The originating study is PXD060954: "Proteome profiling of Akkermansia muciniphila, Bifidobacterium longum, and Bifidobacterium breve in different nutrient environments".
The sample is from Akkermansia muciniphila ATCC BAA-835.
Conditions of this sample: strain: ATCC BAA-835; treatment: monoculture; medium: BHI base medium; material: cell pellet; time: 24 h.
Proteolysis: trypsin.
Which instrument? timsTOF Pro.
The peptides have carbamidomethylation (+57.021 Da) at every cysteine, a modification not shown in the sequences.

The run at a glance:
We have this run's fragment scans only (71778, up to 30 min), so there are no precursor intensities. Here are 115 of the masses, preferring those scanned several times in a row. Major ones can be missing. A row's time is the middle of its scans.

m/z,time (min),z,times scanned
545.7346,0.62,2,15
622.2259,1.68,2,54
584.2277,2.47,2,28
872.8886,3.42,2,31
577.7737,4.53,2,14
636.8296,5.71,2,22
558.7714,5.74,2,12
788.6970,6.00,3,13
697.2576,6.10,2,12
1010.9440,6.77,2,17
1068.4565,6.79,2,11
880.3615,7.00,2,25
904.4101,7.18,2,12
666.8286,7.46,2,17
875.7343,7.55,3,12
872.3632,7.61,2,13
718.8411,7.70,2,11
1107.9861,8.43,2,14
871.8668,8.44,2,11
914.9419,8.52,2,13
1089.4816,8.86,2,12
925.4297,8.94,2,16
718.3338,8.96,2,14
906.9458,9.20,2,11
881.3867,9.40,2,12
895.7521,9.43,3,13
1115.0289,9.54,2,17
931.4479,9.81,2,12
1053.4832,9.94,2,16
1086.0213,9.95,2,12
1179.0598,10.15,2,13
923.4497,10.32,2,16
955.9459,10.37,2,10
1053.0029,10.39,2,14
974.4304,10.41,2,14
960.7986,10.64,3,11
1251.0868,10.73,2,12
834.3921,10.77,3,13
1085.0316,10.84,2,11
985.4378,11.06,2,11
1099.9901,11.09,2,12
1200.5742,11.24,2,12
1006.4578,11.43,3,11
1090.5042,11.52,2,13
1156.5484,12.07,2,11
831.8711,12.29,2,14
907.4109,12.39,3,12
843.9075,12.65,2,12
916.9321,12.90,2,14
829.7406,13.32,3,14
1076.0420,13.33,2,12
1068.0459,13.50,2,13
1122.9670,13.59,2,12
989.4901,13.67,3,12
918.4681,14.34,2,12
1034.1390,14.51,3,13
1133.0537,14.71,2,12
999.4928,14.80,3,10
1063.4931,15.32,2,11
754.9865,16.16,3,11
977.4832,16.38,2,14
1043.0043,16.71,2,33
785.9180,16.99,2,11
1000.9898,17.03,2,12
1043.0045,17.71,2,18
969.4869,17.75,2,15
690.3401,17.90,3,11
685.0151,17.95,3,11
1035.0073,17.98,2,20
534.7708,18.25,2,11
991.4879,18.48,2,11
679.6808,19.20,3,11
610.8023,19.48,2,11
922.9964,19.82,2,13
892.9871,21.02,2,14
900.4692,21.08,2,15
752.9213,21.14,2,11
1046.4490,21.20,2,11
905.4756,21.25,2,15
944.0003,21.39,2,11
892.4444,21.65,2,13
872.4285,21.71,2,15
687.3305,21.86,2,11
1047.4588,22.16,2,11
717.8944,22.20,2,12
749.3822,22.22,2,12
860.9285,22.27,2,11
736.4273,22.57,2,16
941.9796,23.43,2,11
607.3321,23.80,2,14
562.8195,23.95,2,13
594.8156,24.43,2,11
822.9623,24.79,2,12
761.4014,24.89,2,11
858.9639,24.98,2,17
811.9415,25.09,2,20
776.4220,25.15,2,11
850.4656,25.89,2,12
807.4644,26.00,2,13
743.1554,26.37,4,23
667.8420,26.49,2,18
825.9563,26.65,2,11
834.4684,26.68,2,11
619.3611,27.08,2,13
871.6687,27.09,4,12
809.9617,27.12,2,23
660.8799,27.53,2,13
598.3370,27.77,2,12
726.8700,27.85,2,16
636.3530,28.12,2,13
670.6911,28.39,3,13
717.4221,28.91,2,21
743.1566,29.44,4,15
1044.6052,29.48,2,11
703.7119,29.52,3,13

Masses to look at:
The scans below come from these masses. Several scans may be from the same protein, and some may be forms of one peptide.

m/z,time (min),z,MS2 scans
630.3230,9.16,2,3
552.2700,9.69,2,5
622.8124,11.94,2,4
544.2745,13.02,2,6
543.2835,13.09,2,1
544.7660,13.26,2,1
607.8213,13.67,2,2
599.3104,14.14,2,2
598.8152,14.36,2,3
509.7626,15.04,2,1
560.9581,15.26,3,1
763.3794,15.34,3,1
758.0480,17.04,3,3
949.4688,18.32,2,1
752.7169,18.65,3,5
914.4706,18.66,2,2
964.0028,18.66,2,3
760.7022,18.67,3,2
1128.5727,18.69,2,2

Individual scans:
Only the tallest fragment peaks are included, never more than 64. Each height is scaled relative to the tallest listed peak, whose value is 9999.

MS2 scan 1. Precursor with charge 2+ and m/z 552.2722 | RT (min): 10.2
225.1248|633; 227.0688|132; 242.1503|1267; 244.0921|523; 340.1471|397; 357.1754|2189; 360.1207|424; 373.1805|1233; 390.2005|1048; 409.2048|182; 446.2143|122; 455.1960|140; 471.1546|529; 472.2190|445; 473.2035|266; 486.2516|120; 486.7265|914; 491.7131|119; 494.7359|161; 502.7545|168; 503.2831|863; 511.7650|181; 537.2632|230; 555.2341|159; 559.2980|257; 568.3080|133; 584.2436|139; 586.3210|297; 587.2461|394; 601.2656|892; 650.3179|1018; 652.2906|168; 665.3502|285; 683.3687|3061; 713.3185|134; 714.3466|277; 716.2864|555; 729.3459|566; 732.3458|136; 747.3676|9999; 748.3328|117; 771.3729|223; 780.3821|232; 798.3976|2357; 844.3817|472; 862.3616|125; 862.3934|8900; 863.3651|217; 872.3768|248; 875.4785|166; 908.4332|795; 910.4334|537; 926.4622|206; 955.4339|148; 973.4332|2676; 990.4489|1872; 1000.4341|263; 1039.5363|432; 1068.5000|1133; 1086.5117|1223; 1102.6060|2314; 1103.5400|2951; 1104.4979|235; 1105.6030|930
Ion assignments: 390.20 is y3 +NEK, 503.28 is y4 +L, 650.32 is y5 +M(ox), 747.37 is y6 +P, 862.39 is y7 +D, 990.45 is y8 +Q, 242.15 is b2 +LQ, 357.18 is b3 +D, 601.27 is b5 +PM(ox), 714.35 is b6 +L, 486.25 is y4-NH3, 586.32 is y5-CH4SO, 683.37 is y6-CH4SO, 729.35 is y6-H2O, 798.40 is y7-CH4SO, 844.38 is y7-H2O, 926.46 is y8-CH4SO, 973.43 is y8-NH3, 486.73 is y8-H2O²⁺, 225.12 is b2-NH3, 340.15 is b3-NH3, 537.26 is b5-CH4SO, 584.24 is b5-NH3, 1103.54 is p, 244.09 is QD internal, 360.12 is DPM(ox) internal, 472.22 is PM(ox)LN internal, 473.20 is DPM(ox)L internal
Top candidate: LQDPM(ox)LNEK
Confidence: 0.99
Protein: Outer membrane chaperone Skp (OmpH) (Amuc_0405, B2UND1)

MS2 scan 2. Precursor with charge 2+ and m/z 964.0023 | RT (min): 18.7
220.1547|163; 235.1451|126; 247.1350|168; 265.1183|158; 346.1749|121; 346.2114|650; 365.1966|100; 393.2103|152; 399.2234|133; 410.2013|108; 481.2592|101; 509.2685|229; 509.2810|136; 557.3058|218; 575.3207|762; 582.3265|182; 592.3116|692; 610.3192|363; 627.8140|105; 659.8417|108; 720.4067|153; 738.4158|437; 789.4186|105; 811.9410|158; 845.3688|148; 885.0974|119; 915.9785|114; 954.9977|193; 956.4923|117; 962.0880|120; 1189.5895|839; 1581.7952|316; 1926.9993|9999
Ion assignments: 575.32 is y5, 1189.59 is y11, 1581.80 is y14 +YTK, 346.21 is b3 +VFV, 610.32 is b5 +YT, 738.42 is b6 +K, 557.31 is y5-H2O, 592.31 is b5-H2O, 720.41 is b6-H2O, 582.33 is a5, 955.00 is p-H2O²⁺, 1927.00 is p, 393.21 is YTK internal, 399.22 is TPTV internal
Top candidate: VFVYTKPGMDITPTVMK
Confidence: 0.90
Protein: Outer membrane chaperone Skp (OmpH) (Amuc_0405, B2UND1)

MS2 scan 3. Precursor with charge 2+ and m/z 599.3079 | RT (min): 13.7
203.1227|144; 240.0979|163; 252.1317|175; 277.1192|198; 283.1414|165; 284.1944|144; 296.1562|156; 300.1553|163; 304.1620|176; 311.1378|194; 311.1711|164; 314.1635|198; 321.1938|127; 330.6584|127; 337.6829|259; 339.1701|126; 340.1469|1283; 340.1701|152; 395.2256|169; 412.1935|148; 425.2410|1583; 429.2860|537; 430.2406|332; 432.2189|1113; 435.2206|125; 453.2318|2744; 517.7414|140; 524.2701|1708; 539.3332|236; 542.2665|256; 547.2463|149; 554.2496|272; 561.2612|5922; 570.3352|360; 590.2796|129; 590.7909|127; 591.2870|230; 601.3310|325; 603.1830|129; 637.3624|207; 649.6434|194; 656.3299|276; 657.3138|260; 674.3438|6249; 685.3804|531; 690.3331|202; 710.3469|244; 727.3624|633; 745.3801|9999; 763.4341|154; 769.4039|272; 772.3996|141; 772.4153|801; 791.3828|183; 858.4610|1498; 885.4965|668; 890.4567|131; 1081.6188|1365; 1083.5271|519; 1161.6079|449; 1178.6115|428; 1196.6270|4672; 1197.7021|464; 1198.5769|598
Ion assignments: 304.16 is y2 +ER, 432.22 is y3 +Q, 561.26 is y4 +E, 674.34 is y5 +L, 337.68 is y5²⁺, 745.38 is y6 +A, 858.46 is y7 +I, 340.15 is b3 +(pyro)-QEV, 453.23 is b4 +I, 524.27 is b5 +A, 637.36 is b6 +L, 656.33 is y5-H2O, 657.31 is y5-NH3, 727.36 is y6-H2O, 435.22 is b4-H2O, 425.24 is a4, 590.79 is p-NH3²⁺, 284.19 is VIA internal
Top candidate: (pyro)-QEVIALEQER
Confidence: 0.99
Protein: Outer membrane chaperone Skp (OmpH) (Amuc_0405, B2UND1)
Further peaks fit a co-eluting peptide: NPVLSEQPALK, 2+, precursor 598.34. Ions: 311.17 is b3, 772.42 is y7, 885.50 is y8, 1081.62 is y10

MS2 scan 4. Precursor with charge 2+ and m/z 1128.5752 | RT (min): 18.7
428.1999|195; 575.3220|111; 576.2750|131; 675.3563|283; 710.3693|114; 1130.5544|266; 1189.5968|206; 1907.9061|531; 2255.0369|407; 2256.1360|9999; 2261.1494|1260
Against scan 2, the neutral mass is about 329.15 Da heavier. Shared peaks include that scan's y5 and y11. Moved by the same mass: scan 2's b3 to 675.36 (b6 here).
Ion assignments: 575.32 is y5, 1189.60 is y11, 576.28 is b5, 675.36 is b6 +V, 2256.14 is p
Top candidate: SNQVFVYTKPGMDITPTVMK
Confidence: 0.60
Competing matches: other, probability 0.40
Protein: Outer membrane chaperone Skp (OmpH) (Amuc_0405, B2UND1), if the peptide is right

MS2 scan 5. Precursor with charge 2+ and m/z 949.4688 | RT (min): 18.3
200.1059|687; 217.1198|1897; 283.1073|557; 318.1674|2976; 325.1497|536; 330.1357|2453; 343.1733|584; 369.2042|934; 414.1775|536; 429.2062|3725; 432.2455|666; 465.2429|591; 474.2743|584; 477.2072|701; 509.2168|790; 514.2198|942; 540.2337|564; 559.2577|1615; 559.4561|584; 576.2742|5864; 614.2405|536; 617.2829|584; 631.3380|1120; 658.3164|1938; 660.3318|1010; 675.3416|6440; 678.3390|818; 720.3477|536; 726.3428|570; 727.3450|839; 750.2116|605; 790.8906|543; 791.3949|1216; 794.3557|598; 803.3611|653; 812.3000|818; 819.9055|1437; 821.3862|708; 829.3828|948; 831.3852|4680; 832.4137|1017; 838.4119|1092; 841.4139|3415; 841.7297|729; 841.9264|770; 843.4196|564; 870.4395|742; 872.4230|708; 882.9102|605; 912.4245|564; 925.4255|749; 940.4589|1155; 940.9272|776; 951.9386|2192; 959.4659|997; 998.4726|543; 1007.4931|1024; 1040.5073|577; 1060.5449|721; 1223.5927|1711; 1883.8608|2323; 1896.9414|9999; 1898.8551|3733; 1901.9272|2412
Ion assignments: 217.12 is y2 +PT, 318.17 is y3 +T, 831.39 is y8, 1060.54 is y10 +TK, 1223.59 is y11 +Y, 330.14 is b3 +SNQ, 429.21 is b4 +V, 576.27 is b5 +F, 675.34 is b6 +V, 838.41 is b7 +Y, 790.89 is b14²⁺, 841.41 is b15²⁺ +T, 559.26 is b5-NH3, 658.32 is b6-NH3, 821.39 is b7-NH3, 832.41 is b15-H2O²⁺, 940.46 is p-H2O²⁺
Top candidate: SNQVFVYTKPGMDITPT
Confidence: 0.99
Protein: Outer membrane chaperone Skp (OmpH) (Amuc_0405, B2UND1)

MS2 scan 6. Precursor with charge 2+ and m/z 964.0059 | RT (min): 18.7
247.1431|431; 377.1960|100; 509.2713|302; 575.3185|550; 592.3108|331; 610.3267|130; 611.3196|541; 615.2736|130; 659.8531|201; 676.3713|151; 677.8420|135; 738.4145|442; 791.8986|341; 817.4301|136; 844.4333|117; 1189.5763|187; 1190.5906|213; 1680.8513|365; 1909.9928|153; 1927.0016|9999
Same precursor as scan 2 and at about the same time. Shared peaks include that scan's b5, b6, y5 and y11.
Ion assignments: 575.32 is y5, 676.37 is y6 +T, 1189.58 is y11, 1680.85 is y15, 247.14 is b2 +VF, 509.27 is b4 +VY, 610.33 is b5 +T, 738.41 is b6 +K, 592.31 is b5-H2O, 1927.00 is p
Top candidate: VFVYTKPGMDITPTVMK
Confidence: 0.90
Protein: Outer membrane chaperone Skp (OmpH) (Amuc_0405, B2UND1)

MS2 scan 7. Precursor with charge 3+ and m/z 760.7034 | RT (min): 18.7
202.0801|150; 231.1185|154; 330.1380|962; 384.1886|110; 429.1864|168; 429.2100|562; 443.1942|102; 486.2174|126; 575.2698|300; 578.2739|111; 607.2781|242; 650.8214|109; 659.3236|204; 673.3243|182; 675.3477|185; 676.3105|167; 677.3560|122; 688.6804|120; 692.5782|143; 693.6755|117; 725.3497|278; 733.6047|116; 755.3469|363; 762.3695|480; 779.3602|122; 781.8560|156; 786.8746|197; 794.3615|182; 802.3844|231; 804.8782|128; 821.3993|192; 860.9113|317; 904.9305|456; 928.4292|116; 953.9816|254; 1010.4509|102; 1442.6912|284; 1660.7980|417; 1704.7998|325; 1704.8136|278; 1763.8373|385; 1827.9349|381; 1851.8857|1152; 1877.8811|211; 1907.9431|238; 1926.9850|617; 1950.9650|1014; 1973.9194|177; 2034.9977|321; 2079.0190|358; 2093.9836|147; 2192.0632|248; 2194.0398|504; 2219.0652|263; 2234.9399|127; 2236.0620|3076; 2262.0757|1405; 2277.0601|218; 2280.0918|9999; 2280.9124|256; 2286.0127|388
Ion assignments: 928.43 is y8, 607.28 is y11²⁺ +PGM, 1442.69 is y13 +TK, 1704.81 is y15 +VY, 1851.89 is y16 +F, 1950.97 is y17 +V, 2079.02 is y18 +Q, 693.68 is y18³⁺, 202.08 is b2 +SN, 330.14 is b3 +Q, 429.21 is b4 +V, 675.35 is b6 +FV, 794.36 is b14-NH3²⁺, 2280.09 is p
Top candidate: SNQVFVYTKPGMDITPTVMK, carrying an aluminium ion in place of three protons (+23.958 Da) at an undetermined site
Confidence: 0.40
Competing matches: other, probability 0.60
Protein: Outer membrane chaperone Skp (OmpH) (Amuc_0405, B2UND1), if the peptide is right

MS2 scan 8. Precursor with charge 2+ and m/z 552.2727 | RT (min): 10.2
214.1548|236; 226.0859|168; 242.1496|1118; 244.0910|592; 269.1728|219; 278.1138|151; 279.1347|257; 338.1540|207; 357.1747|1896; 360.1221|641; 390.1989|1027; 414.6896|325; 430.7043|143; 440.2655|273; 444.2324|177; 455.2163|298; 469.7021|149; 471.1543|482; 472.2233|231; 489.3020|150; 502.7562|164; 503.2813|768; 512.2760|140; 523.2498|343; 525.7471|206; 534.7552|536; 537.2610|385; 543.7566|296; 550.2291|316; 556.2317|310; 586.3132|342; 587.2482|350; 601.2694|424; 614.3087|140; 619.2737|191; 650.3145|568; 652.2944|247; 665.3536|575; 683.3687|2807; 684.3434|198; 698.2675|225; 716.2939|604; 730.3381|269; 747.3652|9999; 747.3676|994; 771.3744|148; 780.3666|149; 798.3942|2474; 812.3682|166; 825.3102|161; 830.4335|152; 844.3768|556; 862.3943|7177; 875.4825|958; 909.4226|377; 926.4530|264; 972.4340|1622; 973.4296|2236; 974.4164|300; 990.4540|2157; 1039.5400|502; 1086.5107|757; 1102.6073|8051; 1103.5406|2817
Same precursor as scan 1 and at about the same time. Shared peaks include scan 1's b3, b5, y3, y4, y5, y6, y7 and y8.
Ion assignments: 390.20 is y3 +NEK, 503.28 is y4 +L, 650.31 is y5 +M(ox), 747.37 is y6 +P, 862.39 is y7 +D, 990.45 is y8 +Q, 242.15 is b2 +LQ, 357.17 is b3 +D, 601.27 is b5 +PM(ox), 683.37 is y6-CH4SO, 730.34 is y6-NH3, 798.39 is y7-CH4SO, 844.38 is y7-H2O, 926.45 is y8-CH4SO, 972.43 is y8-H2O, 973.43 is y8-NH3, 214.15 is a2, 543.76 is p-NH3²⁺, 1103.54 is p, 360.12 is DPM(ox) internal, 472.22 is PM(ox)LN internal
Top candidate: LQDPM(ox)LNEK
Confidence: 0.99
Protein: Outer membrane chaperone Skp (OmpH) (Amuc_0405, B2UND1)

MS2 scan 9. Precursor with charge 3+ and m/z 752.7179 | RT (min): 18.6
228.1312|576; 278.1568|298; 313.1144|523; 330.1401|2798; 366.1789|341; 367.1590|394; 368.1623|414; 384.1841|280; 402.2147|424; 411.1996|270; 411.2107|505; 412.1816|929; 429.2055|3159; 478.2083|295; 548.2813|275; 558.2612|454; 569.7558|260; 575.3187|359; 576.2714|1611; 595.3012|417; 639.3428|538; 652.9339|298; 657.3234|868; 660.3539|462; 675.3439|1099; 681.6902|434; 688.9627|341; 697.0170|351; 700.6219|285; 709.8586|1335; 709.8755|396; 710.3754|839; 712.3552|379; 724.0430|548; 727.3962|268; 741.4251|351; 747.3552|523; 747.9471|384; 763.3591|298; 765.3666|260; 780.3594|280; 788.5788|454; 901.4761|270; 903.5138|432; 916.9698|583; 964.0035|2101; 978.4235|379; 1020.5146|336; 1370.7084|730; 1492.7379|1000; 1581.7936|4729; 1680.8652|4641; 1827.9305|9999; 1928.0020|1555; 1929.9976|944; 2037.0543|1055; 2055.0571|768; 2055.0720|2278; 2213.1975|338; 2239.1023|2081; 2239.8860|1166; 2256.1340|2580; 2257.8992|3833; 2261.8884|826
Against scan 6, the neutral mass is about 329.13 Da heavier. The peaks in common include scan 6's y5 and y15. Moved by the same mass: scan 6's b2 to 576.27 (b5 here).
Ion assignments: 278.16 is y2 +MK, 575.32 is y5 +PTV, 595.30 is y11²⁺, 709.88 is y13²⁺ +TK, 1581.79 is y14 +Y, 1680.87 is y15 +V, 1827.93 is y16 +F, 964.00 is y17²⁺ +V, 2055.07 is y18 +Q, 330.14 is b3 +SNQ, 429.21 is b4 +V, 576.27 is b5 +F, 675.34 is b6 +V, 2037.05 is y18-H2O, 313.11 is b3-NH3, 411.20 is b4-H2O, 412.18 is b4-NH3, 558.26 is b5-H2O, 657.32 is b6-H2O, 548.28 is a5, 2256.13 is p, 228.13 is QV internal
Top candidate: SNQVFVYTKPGMDITPTVMK
Confidence: 0.90
Protein: Outer membrane chaperone Skp (OmpH) (Amuc_0405, B2UND1)

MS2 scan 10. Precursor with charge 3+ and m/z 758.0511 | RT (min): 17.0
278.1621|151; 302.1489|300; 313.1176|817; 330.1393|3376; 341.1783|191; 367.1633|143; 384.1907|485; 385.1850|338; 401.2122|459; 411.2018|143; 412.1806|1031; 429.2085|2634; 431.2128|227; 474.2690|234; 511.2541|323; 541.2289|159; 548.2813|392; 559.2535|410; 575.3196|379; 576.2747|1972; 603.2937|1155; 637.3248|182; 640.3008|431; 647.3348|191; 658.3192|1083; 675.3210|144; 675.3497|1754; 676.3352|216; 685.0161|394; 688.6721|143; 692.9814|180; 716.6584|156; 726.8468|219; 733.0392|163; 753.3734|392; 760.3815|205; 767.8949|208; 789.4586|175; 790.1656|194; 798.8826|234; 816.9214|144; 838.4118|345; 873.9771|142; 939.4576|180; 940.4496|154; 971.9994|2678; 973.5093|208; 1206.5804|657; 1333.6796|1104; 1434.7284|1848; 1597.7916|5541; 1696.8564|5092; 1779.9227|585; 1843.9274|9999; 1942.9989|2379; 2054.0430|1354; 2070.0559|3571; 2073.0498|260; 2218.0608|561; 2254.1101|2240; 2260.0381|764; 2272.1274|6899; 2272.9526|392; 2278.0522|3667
Compared with scan 9, this peptide measures about 16.00 Da heavier. The peaks in common include that scan's b3, b4, b5, b6 and y5. Moved by the same mass, divided by the ion's charge: that scan's y11²⁺ to 603.29, y14 to 1597.79, y15 to 1696.86, y16 to 1843.93, y17²⁺ to 972.00.
Ion assignments: 575.32 is y5, 789.46 is y7 +IT, 603.29 is y11²⁺, 1333.68 is y12 +K, 1434.73 is y13 +T, 1597.79 is y14 +Y, 1696.86 is y15 +V, 1843.93 is y16 +F, 1943.00 is y17 +V, 972.00 is y17²⁺, 330.14 is b3 +SNQ, 429.21 is b4 +V, 576.27 is b5 +F, 675.35 is b6 +V, 838.41 is b7 +Y, 939.46 is b8 +T, 798.88 is b14²⁺, 1779.92 is y16-CH4SO, 2054.04 is y18-NH3, 313.12 is b3-NH3, 411.20 is b4-H2O, 412.18 is b4-NH3, 559.25 is b5-NH3, 658.32 is b6-NH3, 302.15 is a3, 401.21 is a4, 548.28 is a5, 2272.13 is p, 474.27 is QVFV internal, 511.25 is FVYT internal
Top candidate: SNQVFVYTKPGM(ox)DITPTVMK
Confidence: 0.98
Protein: Outer membrane chaperone Skp (OmpH) (Amuc_0405, B2UND1)

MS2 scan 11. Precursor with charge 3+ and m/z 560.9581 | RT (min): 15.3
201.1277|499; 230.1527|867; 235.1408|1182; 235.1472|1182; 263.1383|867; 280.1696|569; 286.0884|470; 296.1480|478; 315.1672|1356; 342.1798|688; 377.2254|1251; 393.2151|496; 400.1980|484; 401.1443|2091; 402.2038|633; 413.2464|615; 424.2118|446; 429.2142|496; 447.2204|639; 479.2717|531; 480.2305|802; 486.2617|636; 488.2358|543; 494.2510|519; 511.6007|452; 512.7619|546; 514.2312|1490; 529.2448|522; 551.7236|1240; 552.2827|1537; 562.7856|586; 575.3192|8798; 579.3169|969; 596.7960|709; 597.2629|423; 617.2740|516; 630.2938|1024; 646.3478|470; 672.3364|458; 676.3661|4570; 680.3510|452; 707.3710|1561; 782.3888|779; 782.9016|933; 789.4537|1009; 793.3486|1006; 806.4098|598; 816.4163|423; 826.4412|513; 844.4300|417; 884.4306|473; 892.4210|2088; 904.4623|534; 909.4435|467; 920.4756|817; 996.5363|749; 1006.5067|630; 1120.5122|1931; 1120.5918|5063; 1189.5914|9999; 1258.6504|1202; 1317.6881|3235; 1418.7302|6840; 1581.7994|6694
Compared with scan 2, this peptide measures about 246.14 Da lighter. Shared peaks include that scan's y5, y11 and y14.
Ion assignments: 377.23 is y3 +VMK, 575.32 is y5 +PT, 676.37 is y6 +T, 789.45 is y7 +I, 1189.59 is y11, 1317.69 is y12 +K, 1418.73 is y13 +T, 1581.80 is y14 +Y, 263.14 is b2 +VY, 646.35 is b6, 892.42 is b8 +MD, 782.39 is y14-H2O²⁺, 315.17 is b6-NH3²⁺, 494.25 is b9-H2O²⁺, 235.15 is a2, 393.22 is YTK internal, 429.21 is PTVM internal, 514.23 is PGMDI internal
Top candidate: VYTKPGMDITPTVMK
Confidence: 0.99
Protein: Outer membrane chaperone Skp (OmpH) (Amuc_0405, B2UND1)

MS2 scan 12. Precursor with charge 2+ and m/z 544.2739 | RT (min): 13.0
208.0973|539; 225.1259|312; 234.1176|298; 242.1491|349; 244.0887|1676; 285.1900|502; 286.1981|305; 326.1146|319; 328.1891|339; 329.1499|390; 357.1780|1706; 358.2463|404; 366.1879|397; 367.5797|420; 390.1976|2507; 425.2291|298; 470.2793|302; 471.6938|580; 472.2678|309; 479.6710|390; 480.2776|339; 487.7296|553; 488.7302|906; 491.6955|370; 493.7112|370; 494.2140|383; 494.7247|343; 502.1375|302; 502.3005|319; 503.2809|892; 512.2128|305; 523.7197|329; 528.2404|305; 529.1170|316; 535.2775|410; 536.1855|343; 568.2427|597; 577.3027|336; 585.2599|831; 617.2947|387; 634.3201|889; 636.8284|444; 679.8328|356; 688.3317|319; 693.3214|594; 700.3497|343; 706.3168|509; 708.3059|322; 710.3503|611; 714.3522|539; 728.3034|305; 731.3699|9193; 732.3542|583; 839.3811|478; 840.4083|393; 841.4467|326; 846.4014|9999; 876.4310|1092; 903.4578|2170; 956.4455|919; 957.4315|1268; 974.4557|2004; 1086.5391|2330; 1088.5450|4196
Relative to scan 1, this peptide measures about 16.00 Da lighter. Shared peaks include that scan's b2, b3, y3 and y4. Shifted by that mass: that scan's b5 to 585.26, y5 to 634.32, y6 to 731.37, y7 to 846.40, y8 to 974.46.
Ion assignments: 390.20 is y3 +NEK, 503.28 is y4 +L, 634.32 is y5 +M, 731.37 is y6 +P, 366.19 is y6²⁺, 846.40 is y7 +D, 974.46 is y8 +Q, 487.73 is y8²⁺, 242.15 is b2 +LQ, 357.18 is b3 +D, 585.26 is b5 +PM, 617.29 is y5-NH3, 714.35 is y6-NH3, 956.45 is y8-H2O, 957.43 is y8-NH3, 225.13 is b2-NH3, 568.24 is b5-NH3, 535.28 is p-H2O²⁺
Top candidate: LQDPMLNEK
Confidence: 0.99
Protein: Outer membrane chaperone Skp (OmpH) (Amuc_0405, B2UND1)

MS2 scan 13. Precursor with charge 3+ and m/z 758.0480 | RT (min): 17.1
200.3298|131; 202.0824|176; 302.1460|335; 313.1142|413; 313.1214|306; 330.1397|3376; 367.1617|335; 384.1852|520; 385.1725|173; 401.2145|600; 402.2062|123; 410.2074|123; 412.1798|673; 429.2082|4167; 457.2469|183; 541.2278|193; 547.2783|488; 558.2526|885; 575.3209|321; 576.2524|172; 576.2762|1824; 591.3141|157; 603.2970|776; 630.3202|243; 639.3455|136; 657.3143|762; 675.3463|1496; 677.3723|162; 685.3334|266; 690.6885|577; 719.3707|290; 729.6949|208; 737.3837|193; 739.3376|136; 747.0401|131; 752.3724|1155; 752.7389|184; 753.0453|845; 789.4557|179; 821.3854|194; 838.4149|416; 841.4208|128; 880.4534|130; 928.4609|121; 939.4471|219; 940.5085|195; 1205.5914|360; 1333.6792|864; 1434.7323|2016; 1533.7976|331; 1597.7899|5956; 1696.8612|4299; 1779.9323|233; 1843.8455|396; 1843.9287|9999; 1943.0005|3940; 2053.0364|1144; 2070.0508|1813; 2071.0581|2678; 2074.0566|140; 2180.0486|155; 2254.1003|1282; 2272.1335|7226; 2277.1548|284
The same precursor as scan 10 and at about the same time. Recurring here: scan 10's y7, y11²⁺, y12, y13, y14, y15, y16 and y17.
Ion assignments: 575.32 is y5, 789.46 is y7 +IT, 1205.59 is y11, 603.30 is y11²⁺, 1333.68 is y12 +K, 1434.73 is y13 +T, 1597.79 is y14 +Y, 1696.86 is y15 +V, 1843.93 is y16 +F, 1943.00 is y17 +V, 2071.06 is y18 +Q, 202.08 is b2 +SN, 330.14 is b3 +Q, 429.21 is b4 +V, 576.28 is b5 +F, 675.35 is b6 +V, 838.41 is b7 +Y, 939.45 is b8 +T, 1533.80 is y14-CH4SO, 1779.93 is y16-CH4SO, 2053.04 is y18-H2O, 313.11 is b3-NH3, 412.18 is b4-NH3, 821.39 is b7-NH3, 302.15 is a3, 401.21 is a4, 752.37 is p-NH3³⁺, 2272.13 is p, 410.21 is FVY internal
Top candidate: SNQVFVYTKPGM(ox)DITPTVMK
Confidence: 0.95
Protein: Outer membrane chaperone Skp (OmpH) (Amuc_0405, B2UND1)

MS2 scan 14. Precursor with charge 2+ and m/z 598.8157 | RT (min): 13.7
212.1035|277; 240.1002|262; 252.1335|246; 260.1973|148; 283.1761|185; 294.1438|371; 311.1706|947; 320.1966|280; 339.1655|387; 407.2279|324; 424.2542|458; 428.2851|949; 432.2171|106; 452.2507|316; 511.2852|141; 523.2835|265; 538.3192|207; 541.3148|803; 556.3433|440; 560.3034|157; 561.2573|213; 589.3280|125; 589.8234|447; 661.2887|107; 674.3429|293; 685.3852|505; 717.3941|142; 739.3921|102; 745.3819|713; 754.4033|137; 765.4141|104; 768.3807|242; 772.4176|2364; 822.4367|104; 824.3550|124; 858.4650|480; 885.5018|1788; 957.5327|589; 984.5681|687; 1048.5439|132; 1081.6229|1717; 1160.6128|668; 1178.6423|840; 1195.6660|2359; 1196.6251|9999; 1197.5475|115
Compared with scan 3, the neutral mass is about 0.98 Da lighter. The peaks in common include scan 3's y3, y4, y5, y6 and y7. Moved by the same mass: scan 3's b3 to 339.17, b4 to 452.25, b5 to 523.28.
Ion assignments: 432.22 is y3 +QER, 561.26 is y4 +E, 674.34 is y5 +L, 745.38 is y6 +A, 858.47 is y7 +I, 957.53 is y8 +V, 240.10 is b2 +QE(-h2o), 339.17 is b3 +V, 452.25 is b4 +I, 523.28 is b5 +A, 765.41 is b7 +LE, 212.10 is a2, 311.17 is a3, 424.25 is a4, 589.82 is p-H2O²⁺, 1196.63 is p
Top candidate: QE(-h2o)VIALEQER
Confidence: 0.75
Competing matches: other, probability 0.25
Protein: Outer membrane chaperone Skp (OmpH) (Amuc_0405, B2UND1), if the peptide is right

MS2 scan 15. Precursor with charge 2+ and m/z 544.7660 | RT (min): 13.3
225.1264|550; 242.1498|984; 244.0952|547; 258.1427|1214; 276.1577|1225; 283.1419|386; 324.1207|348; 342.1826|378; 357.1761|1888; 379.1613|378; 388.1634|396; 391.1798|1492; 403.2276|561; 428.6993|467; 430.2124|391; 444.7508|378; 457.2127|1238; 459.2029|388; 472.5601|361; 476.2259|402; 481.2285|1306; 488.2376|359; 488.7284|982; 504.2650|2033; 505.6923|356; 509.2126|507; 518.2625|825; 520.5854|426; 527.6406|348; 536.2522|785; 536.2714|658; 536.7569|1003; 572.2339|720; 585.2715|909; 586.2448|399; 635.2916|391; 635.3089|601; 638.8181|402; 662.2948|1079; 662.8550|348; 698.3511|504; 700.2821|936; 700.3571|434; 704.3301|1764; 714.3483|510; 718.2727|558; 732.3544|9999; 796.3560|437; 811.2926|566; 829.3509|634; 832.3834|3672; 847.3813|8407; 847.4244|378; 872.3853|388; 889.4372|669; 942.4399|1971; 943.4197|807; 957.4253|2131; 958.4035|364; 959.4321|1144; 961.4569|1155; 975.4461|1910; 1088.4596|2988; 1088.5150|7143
Relative to scan 12, the neutral mass is about 0.98 Da heavier. Recurring here: that scan's b2, b3 and b5. Moved by the same mass: that scan's y3 to 391.18, y4 to 504.27, y5 to 635.31, y6 to 732.35, y7 to 847.38.
Ion assignments: 276.16 is y2 +EK, 391.18 is y3 +N(deam), 504.27 is y4 +L, 635.31 is y5 +M, 732.35 is y6 +P, 847.38 is y7 +D, 975.45 is y8 +Q, 242.15 is b2 +LQ, 357.18 is b3 +D, 585.27 is b5 +PM, 698.35 is b6 +L, 942.44 is b8 +N(deam)E, 258.14 is y2-H2O, 714.35 is y6-H2O, 957.43 is y8-H2O, 958.40 is y8-NH3, 225.13 is b2-NH3, 796.36 is b7-NH3, 536.25 is p-NH3²⁺, 342.18 is PML internal, 457.21 is DPML internal, 536.76 is p-NH3²⁺+i
Top candidate: LQDPMLN(deam)EK
Confidence: 0.99
Protein: Outer membrane chaperone Skp (OmpH) (Amuc_0405, B2UND1)

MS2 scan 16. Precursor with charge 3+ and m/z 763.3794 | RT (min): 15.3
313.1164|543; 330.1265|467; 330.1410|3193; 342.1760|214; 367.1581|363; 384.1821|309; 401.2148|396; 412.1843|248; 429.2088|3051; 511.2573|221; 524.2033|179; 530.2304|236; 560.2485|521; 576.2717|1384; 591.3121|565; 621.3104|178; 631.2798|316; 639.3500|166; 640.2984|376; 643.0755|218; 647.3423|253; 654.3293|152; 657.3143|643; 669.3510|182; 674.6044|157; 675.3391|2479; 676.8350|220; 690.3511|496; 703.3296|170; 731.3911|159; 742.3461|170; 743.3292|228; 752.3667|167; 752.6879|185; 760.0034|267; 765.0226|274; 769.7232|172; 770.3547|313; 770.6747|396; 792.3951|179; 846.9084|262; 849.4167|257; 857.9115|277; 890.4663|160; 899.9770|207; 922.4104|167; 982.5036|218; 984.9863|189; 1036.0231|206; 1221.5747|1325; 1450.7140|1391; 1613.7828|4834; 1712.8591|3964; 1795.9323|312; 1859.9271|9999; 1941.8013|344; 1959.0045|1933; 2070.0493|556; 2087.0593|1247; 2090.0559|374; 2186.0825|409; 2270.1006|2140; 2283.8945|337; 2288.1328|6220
Relative to scan 10, the neutral mass is about 15.98 Da heavier. The peaks in common include scan 10's b3, b4, b5 and b6. Moved by the same mass: that scan's y5 to 591.31, y13 to 1450.71, y14 to 1613.78, y15 to 1712.86, y16 to 1859.93.
Ion assignments: 591.31 is y5, 1221.57 is y11, 1450.71 is y13 +TK, 1613.78 is y14 +Y, 1712.86 is y15 +V, 1859.93 is y16 +F, 1959.00 is y17 +V, 2087.06 is y18 +Q, 330.14 is b3 +SNQ, 429.21 is b4 +V, 576.27 is b5 +F, 675.34 is b6 +V, 742.35 is b13²⁺, 849.42 is b15²⁺ +IT, 1795.93 is y16-CH4SO, 2070.05 is y18-NH3, 313.12 is b3-NH3, 412.18 is b4-NH3, 401.21 is a4, 2288.13 is p, 342.18 is NQV internal, 511.26 is FVYT internal, 530.23 is PGM(ox)DI internal
Top candidate: SNQVFVYTKPGM(ox)DITPTVM(ox)K
Confidence: 0.85
Competing matches: other, probability 0.15
Protein: Outer membrane chaperone Skp (OmpH) (Amuc_0405, B2UND1)

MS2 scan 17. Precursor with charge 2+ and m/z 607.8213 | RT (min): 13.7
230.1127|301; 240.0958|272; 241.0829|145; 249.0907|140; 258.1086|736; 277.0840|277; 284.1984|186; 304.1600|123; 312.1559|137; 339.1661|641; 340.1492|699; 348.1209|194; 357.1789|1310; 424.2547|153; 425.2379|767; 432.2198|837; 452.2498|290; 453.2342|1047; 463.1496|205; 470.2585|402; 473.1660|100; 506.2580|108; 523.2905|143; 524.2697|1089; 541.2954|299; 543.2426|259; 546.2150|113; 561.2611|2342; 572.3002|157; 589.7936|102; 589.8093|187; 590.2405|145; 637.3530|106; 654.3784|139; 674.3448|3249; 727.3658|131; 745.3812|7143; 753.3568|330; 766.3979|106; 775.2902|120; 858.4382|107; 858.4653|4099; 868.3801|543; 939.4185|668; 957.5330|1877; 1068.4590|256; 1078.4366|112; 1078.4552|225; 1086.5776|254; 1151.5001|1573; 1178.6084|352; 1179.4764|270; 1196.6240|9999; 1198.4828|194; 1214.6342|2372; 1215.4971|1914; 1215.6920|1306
Relative to scan 3, the neutral mass is about 17.03 Da heavier. Recurring here: scan 3's y2, y3, y4, y5, y6 and y7. Shifted by that mass: scan 3's b3 to 357.18, b4 to 470.26, b5 to 541.30, b6 to 654.38.
Ion assignments: 304.16 is y2 +ER, 432.22 is y3 +Q, 561.26 is y4 +E, 674.34 is y5 +L, 745.38 is y6 +A, 858.47 is y7 +I, 957.53 is y8 +V, 1086.58 is y9 +E, 258.11 is b2 +QE, 357.18 is b3 +V, 470.26 is b4 +I, 541.30 is b5 +A, 654.38 is b6 +L, 727.37 is y6-H2O, 240.10 is b2-H2O, 241.08 is b2-NH3, 339.17 is b3-H2O, 340.15 is b3-NH3, 452.25 is b4-H2O, 453.23 is b4-NH3, 523.29 is b5-H2O, 524.27 is b5-NH3, 637.35 is b6-NH3, 766.40 is b7-NH3, 230.11 is a2, 1214.63 is p, 284.20 is VIA internal
Top candidate: QEVIALEQER
Confidence: 0.99
Protein: Outer membrane chaperone Skp (OmpH) (Amuc_0405, B2UND1)
Further peaks fit a co-eluting peptide: M(ox)EADFNDMVK, 2+, precursor 608.25. Ions: 277.08 is b2, 348.12 is b3, 463.15 is b4, 753.36 is y6, 868.38 is y7, 939.42 is y8, 1068.46 is y9

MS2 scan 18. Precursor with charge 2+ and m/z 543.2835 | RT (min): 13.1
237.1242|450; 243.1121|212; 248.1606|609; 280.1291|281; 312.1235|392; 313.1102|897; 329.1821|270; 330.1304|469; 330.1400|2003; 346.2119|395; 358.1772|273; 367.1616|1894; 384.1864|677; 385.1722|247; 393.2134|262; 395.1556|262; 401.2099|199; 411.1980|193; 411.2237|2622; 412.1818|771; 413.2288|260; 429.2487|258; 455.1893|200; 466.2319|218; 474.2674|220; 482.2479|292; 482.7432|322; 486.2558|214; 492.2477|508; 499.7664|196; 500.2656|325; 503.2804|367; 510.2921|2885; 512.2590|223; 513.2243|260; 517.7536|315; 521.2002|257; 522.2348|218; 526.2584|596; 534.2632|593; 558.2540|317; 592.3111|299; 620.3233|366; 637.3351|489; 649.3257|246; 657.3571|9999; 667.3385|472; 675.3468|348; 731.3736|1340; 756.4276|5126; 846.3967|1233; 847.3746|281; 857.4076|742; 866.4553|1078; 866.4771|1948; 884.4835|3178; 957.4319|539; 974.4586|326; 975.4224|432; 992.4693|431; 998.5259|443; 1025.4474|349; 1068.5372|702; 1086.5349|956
Compared with scan 5, the neutral mass is about 812.37 Da lighter. Recurring here: scan 5's b3 and b6. Moved by the same mass: scan 5's y11 to 411.22 (y3 here).
Ion assignments: 248.16 is y2 +TK, 411.22 is y3 +Y, 510.29 is y4 +V, 657.36 is y5 +F, 329.18 is y5²⁺, 756.43 is y6 +V, 884.48 is y7 +Q, 998.53 is y8 +N, 499.77 is y8²⁺, 330.14 is b3 +SNQ, 675.35 is b6 +VFV, 393.21 is y3-H2O, 866.48 is y7-H2O, 313.11 is b3-NH3, 411.20 is b4-H2O, 412.18 is b4-NH3, 346.21 is VFV internal, 474.27 is QVFV internal
Top candidate: SNQVFVYTK
Confidence: 0.99
Protein: Outer membrane chaperone Skp (OmpH) (Amuc_0405, B2UND1)

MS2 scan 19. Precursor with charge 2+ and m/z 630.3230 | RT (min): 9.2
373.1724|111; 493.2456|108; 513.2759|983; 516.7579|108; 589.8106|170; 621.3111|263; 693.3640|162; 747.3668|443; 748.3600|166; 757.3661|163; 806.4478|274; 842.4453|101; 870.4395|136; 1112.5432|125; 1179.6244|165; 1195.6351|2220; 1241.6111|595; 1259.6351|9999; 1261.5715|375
Compared with scan 8, this peptide measures about 156.10 Da heavier. The peaks in common include that scan's y6. Shifted by that mass: scan 8's b3 to 513.28 (b4 here), b5 to 757.37 (b6 here).
Ion assignments: 747.37 is y6, 513.28 is b4, 757.37 is b6 +PM(ox), 870.44 is b7 +L, 373.17 is y3-NH3, 693.36 is b6-CH4SO, 806.45 is b7-CH4SO, 621.31 is p-H2O²⁺, 1259.64 is p
Top candidate: RLQDPM(ox)LNEK
Confidence: 0.90
Protein: Outer membrane chaperone Skp (OmpH) (Amuc_0405, B2UND1)

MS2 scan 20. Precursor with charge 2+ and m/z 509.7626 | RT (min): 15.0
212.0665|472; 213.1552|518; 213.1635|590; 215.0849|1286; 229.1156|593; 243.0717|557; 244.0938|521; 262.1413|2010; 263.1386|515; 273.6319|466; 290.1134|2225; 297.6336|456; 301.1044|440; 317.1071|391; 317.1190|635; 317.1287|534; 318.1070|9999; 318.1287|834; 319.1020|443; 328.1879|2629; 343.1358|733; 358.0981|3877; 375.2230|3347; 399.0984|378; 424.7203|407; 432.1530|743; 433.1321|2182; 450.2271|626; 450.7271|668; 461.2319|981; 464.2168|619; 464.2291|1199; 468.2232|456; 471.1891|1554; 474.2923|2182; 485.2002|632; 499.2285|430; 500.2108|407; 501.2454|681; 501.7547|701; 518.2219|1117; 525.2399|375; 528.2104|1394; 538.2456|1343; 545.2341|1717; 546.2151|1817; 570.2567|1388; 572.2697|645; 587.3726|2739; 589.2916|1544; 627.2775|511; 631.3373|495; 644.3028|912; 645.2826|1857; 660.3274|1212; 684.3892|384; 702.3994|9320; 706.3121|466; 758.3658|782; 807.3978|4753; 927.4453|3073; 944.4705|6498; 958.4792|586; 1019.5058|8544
Ion assignments: no assignments
Top candidate: no confident match

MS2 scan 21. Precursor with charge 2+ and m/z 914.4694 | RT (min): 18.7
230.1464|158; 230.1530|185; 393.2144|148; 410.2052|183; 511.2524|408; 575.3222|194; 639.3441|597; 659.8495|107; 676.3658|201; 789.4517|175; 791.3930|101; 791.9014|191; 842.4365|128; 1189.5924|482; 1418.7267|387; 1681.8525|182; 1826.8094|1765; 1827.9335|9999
Compared with scan 2, this peptide measures about 99.07 Da lighter. The peaks in common include that scan's y5 and y11. Shifted by that mass: scan 2's b5 to 511.25 (b4 here), b6 to 639.34 (b5 here).
Ion assignments: 575.32 is y5, 676.37 is y6 +T, 789.45 is y7 +I, 1189.59 is y11, 1418.73 is y13 +TK, 791.39 is y14²⁺ +Y, 410.21 is b3 +FVY, 511.25 is b4 +T, 639.34 is b5 +K, 1681.85 is b15, 1827.93 is p, 791.90 is y14²⁺+i
Top candidate: FVYTKPGMDITPTVMK
Confidence: 0.99
Protein: Outer membrane chaperone Skp (OmpH) (Amuc_0405, B2UND1)

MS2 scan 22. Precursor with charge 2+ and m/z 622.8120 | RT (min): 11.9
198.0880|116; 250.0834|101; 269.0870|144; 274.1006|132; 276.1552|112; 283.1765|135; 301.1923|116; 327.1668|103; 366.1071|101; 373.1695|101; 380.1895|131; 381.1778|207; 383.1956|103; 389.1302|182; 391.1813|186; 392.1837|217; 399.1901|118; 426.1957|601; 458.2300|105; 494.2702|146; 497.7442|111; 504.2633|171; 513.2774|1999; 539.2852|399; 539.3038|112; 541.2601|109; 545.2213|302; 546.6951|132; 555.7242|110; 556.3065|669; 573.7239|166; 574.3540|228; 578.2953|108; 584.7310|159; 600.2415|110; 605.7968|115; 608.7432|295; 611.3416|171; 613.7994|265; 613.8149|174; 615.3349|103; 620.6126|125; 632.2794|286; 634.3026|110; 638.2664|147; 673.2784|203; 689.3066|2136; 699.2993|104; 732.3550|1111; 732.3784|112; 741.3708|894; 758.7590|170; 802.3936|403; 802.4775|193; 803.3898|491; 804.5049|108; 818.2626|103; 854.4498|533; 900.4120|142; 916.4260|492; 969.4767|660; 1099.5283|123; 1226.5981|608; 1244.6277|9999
Ion assignments: no assignments
Top candidate: unassigned

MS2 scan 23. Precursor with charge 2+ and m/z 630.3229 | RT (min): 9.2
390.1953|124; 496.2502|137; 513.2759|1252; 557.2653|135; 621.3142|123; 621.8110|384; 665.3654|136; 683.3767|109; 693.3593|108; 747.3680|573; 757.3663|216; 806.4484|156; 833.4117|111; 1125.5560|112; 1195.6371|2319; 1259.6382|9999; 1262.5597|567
Same precursor as scan 19 and at about the same time. Recurring here: that scan's b4, b6 and y6.
Ion assignments: 390.20 is y3 +NEK, 747.37 is y6 +PM(ox)L, 513.28 is b4, 757.37 is b6 +PM(ox), 557.27 is b9²⁺ +LNE, 496.25 is b4-NH3, 806.45 is b7-CH4SO, 621.31 is p-H2O²⁺, 621.81 is p-NH3²⁺, 1259.64 is p
Top candidate: RLQDPM(ox)LNEK
Confidence: 0.90
Protein: Outer membrane chaperone Skp (OmpH) (Amuc_0405, B2UND1)

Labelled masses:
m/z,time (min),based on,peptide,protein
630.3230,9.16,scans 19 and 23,RLQDPM(ox)LNEK,Outer membrane chaperone Skp (OmpH) (B2UND1)
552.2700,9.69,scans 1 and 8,LQDPM(ox)LNEK,Outer membrane chaperone Skp (OmpH) (B2UND1)
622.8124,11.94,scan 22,not assigned,-
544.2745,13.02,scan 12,LQDPMLNEK,Outer membrane chaperone Skp (OmpH) (B2UND1)
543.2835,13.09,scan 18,SNQVFVYTK,Outer membrane chaperone Skp (OmpH) (B2UND1)
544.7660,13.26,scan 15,LQDPMLN(deam)EK,Outer membrane chaperone Skp (OmpH) (B2UND1)
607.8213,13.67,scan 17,QEVIALEQER,Outer membrane chaperone Skp (OmpH) (B2UND1)
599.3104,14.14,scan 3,(pyro)-QEVIALEQER,Outer membrane chaperone Skp (OmpH) (B2UND1)
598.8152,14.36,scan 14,QE(-h2o)VIALEQER (uncertain),"Outer membrane chaperone Skp (OmpH) (B2UND1), if the peptide is right"
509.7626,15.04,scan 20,not assigned,-
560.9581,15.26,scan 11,VYTKPGMDITPTVMK,Outer membrane chaperone Skp (OmpH) (B2UND1)
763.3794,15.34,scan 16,SNQVFVYTKPGM(ox)DITPTVM(ox)K,Outer membrane chaperone Skp (OmpH) (B2UND1)
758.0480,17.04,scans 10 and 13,SNQVFVYTKPGM(ox)DITPTVMK,Outer membrane chaperone Skp (OmpH) (B2UND1)
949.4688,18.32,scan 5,SNQVFVYTKPGMDITPT,Outer membrane chaperone Skp (OmpH) (B2UND1)
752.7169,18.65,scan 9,SNQVFVYTKPGMDITPTVMK,Outer membrane chaperone Skp (OmpH) (B2UND1)
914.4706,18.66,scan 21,FVYTKPGMDITPTVMK,Outer membrane chaperone Skp (OmpH) (B2UND1)
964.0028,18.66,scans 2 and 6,VFVYTKPGMDITPTVMK,Outer membrane chaperone Skp (OmpH) (B2UND1)
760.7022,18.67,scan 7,SNQVFVYTKPGMDITPTVMK with an aluminium ion in place of three protons (+23.958 Da); the site is not settled (only a guess),"Outer membrane chaperone Skp (OmpH) (B2UND1), if the peptide is right"
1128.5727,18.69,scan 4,SNQVFVYTKPGMDITPTVMK (uncertain),"Outer membrane chaperone Skp (OmpH) (B2UND1), if the peptide is right"

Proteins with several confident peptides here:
- Scans 1, 2, 3, 5, 6, 8, 9, 10, 11, 12, 13, 15, 16, 17, 18, 19, 21 and 23: 9 peptides of Outer membrane chaperone Skp (OmpH) (Amuc_0405, B2UND1). These scans cover residues 79-88, 102-111 and 163-182 of its 211 residues. Scans 4, 7 and 14 may belong here too.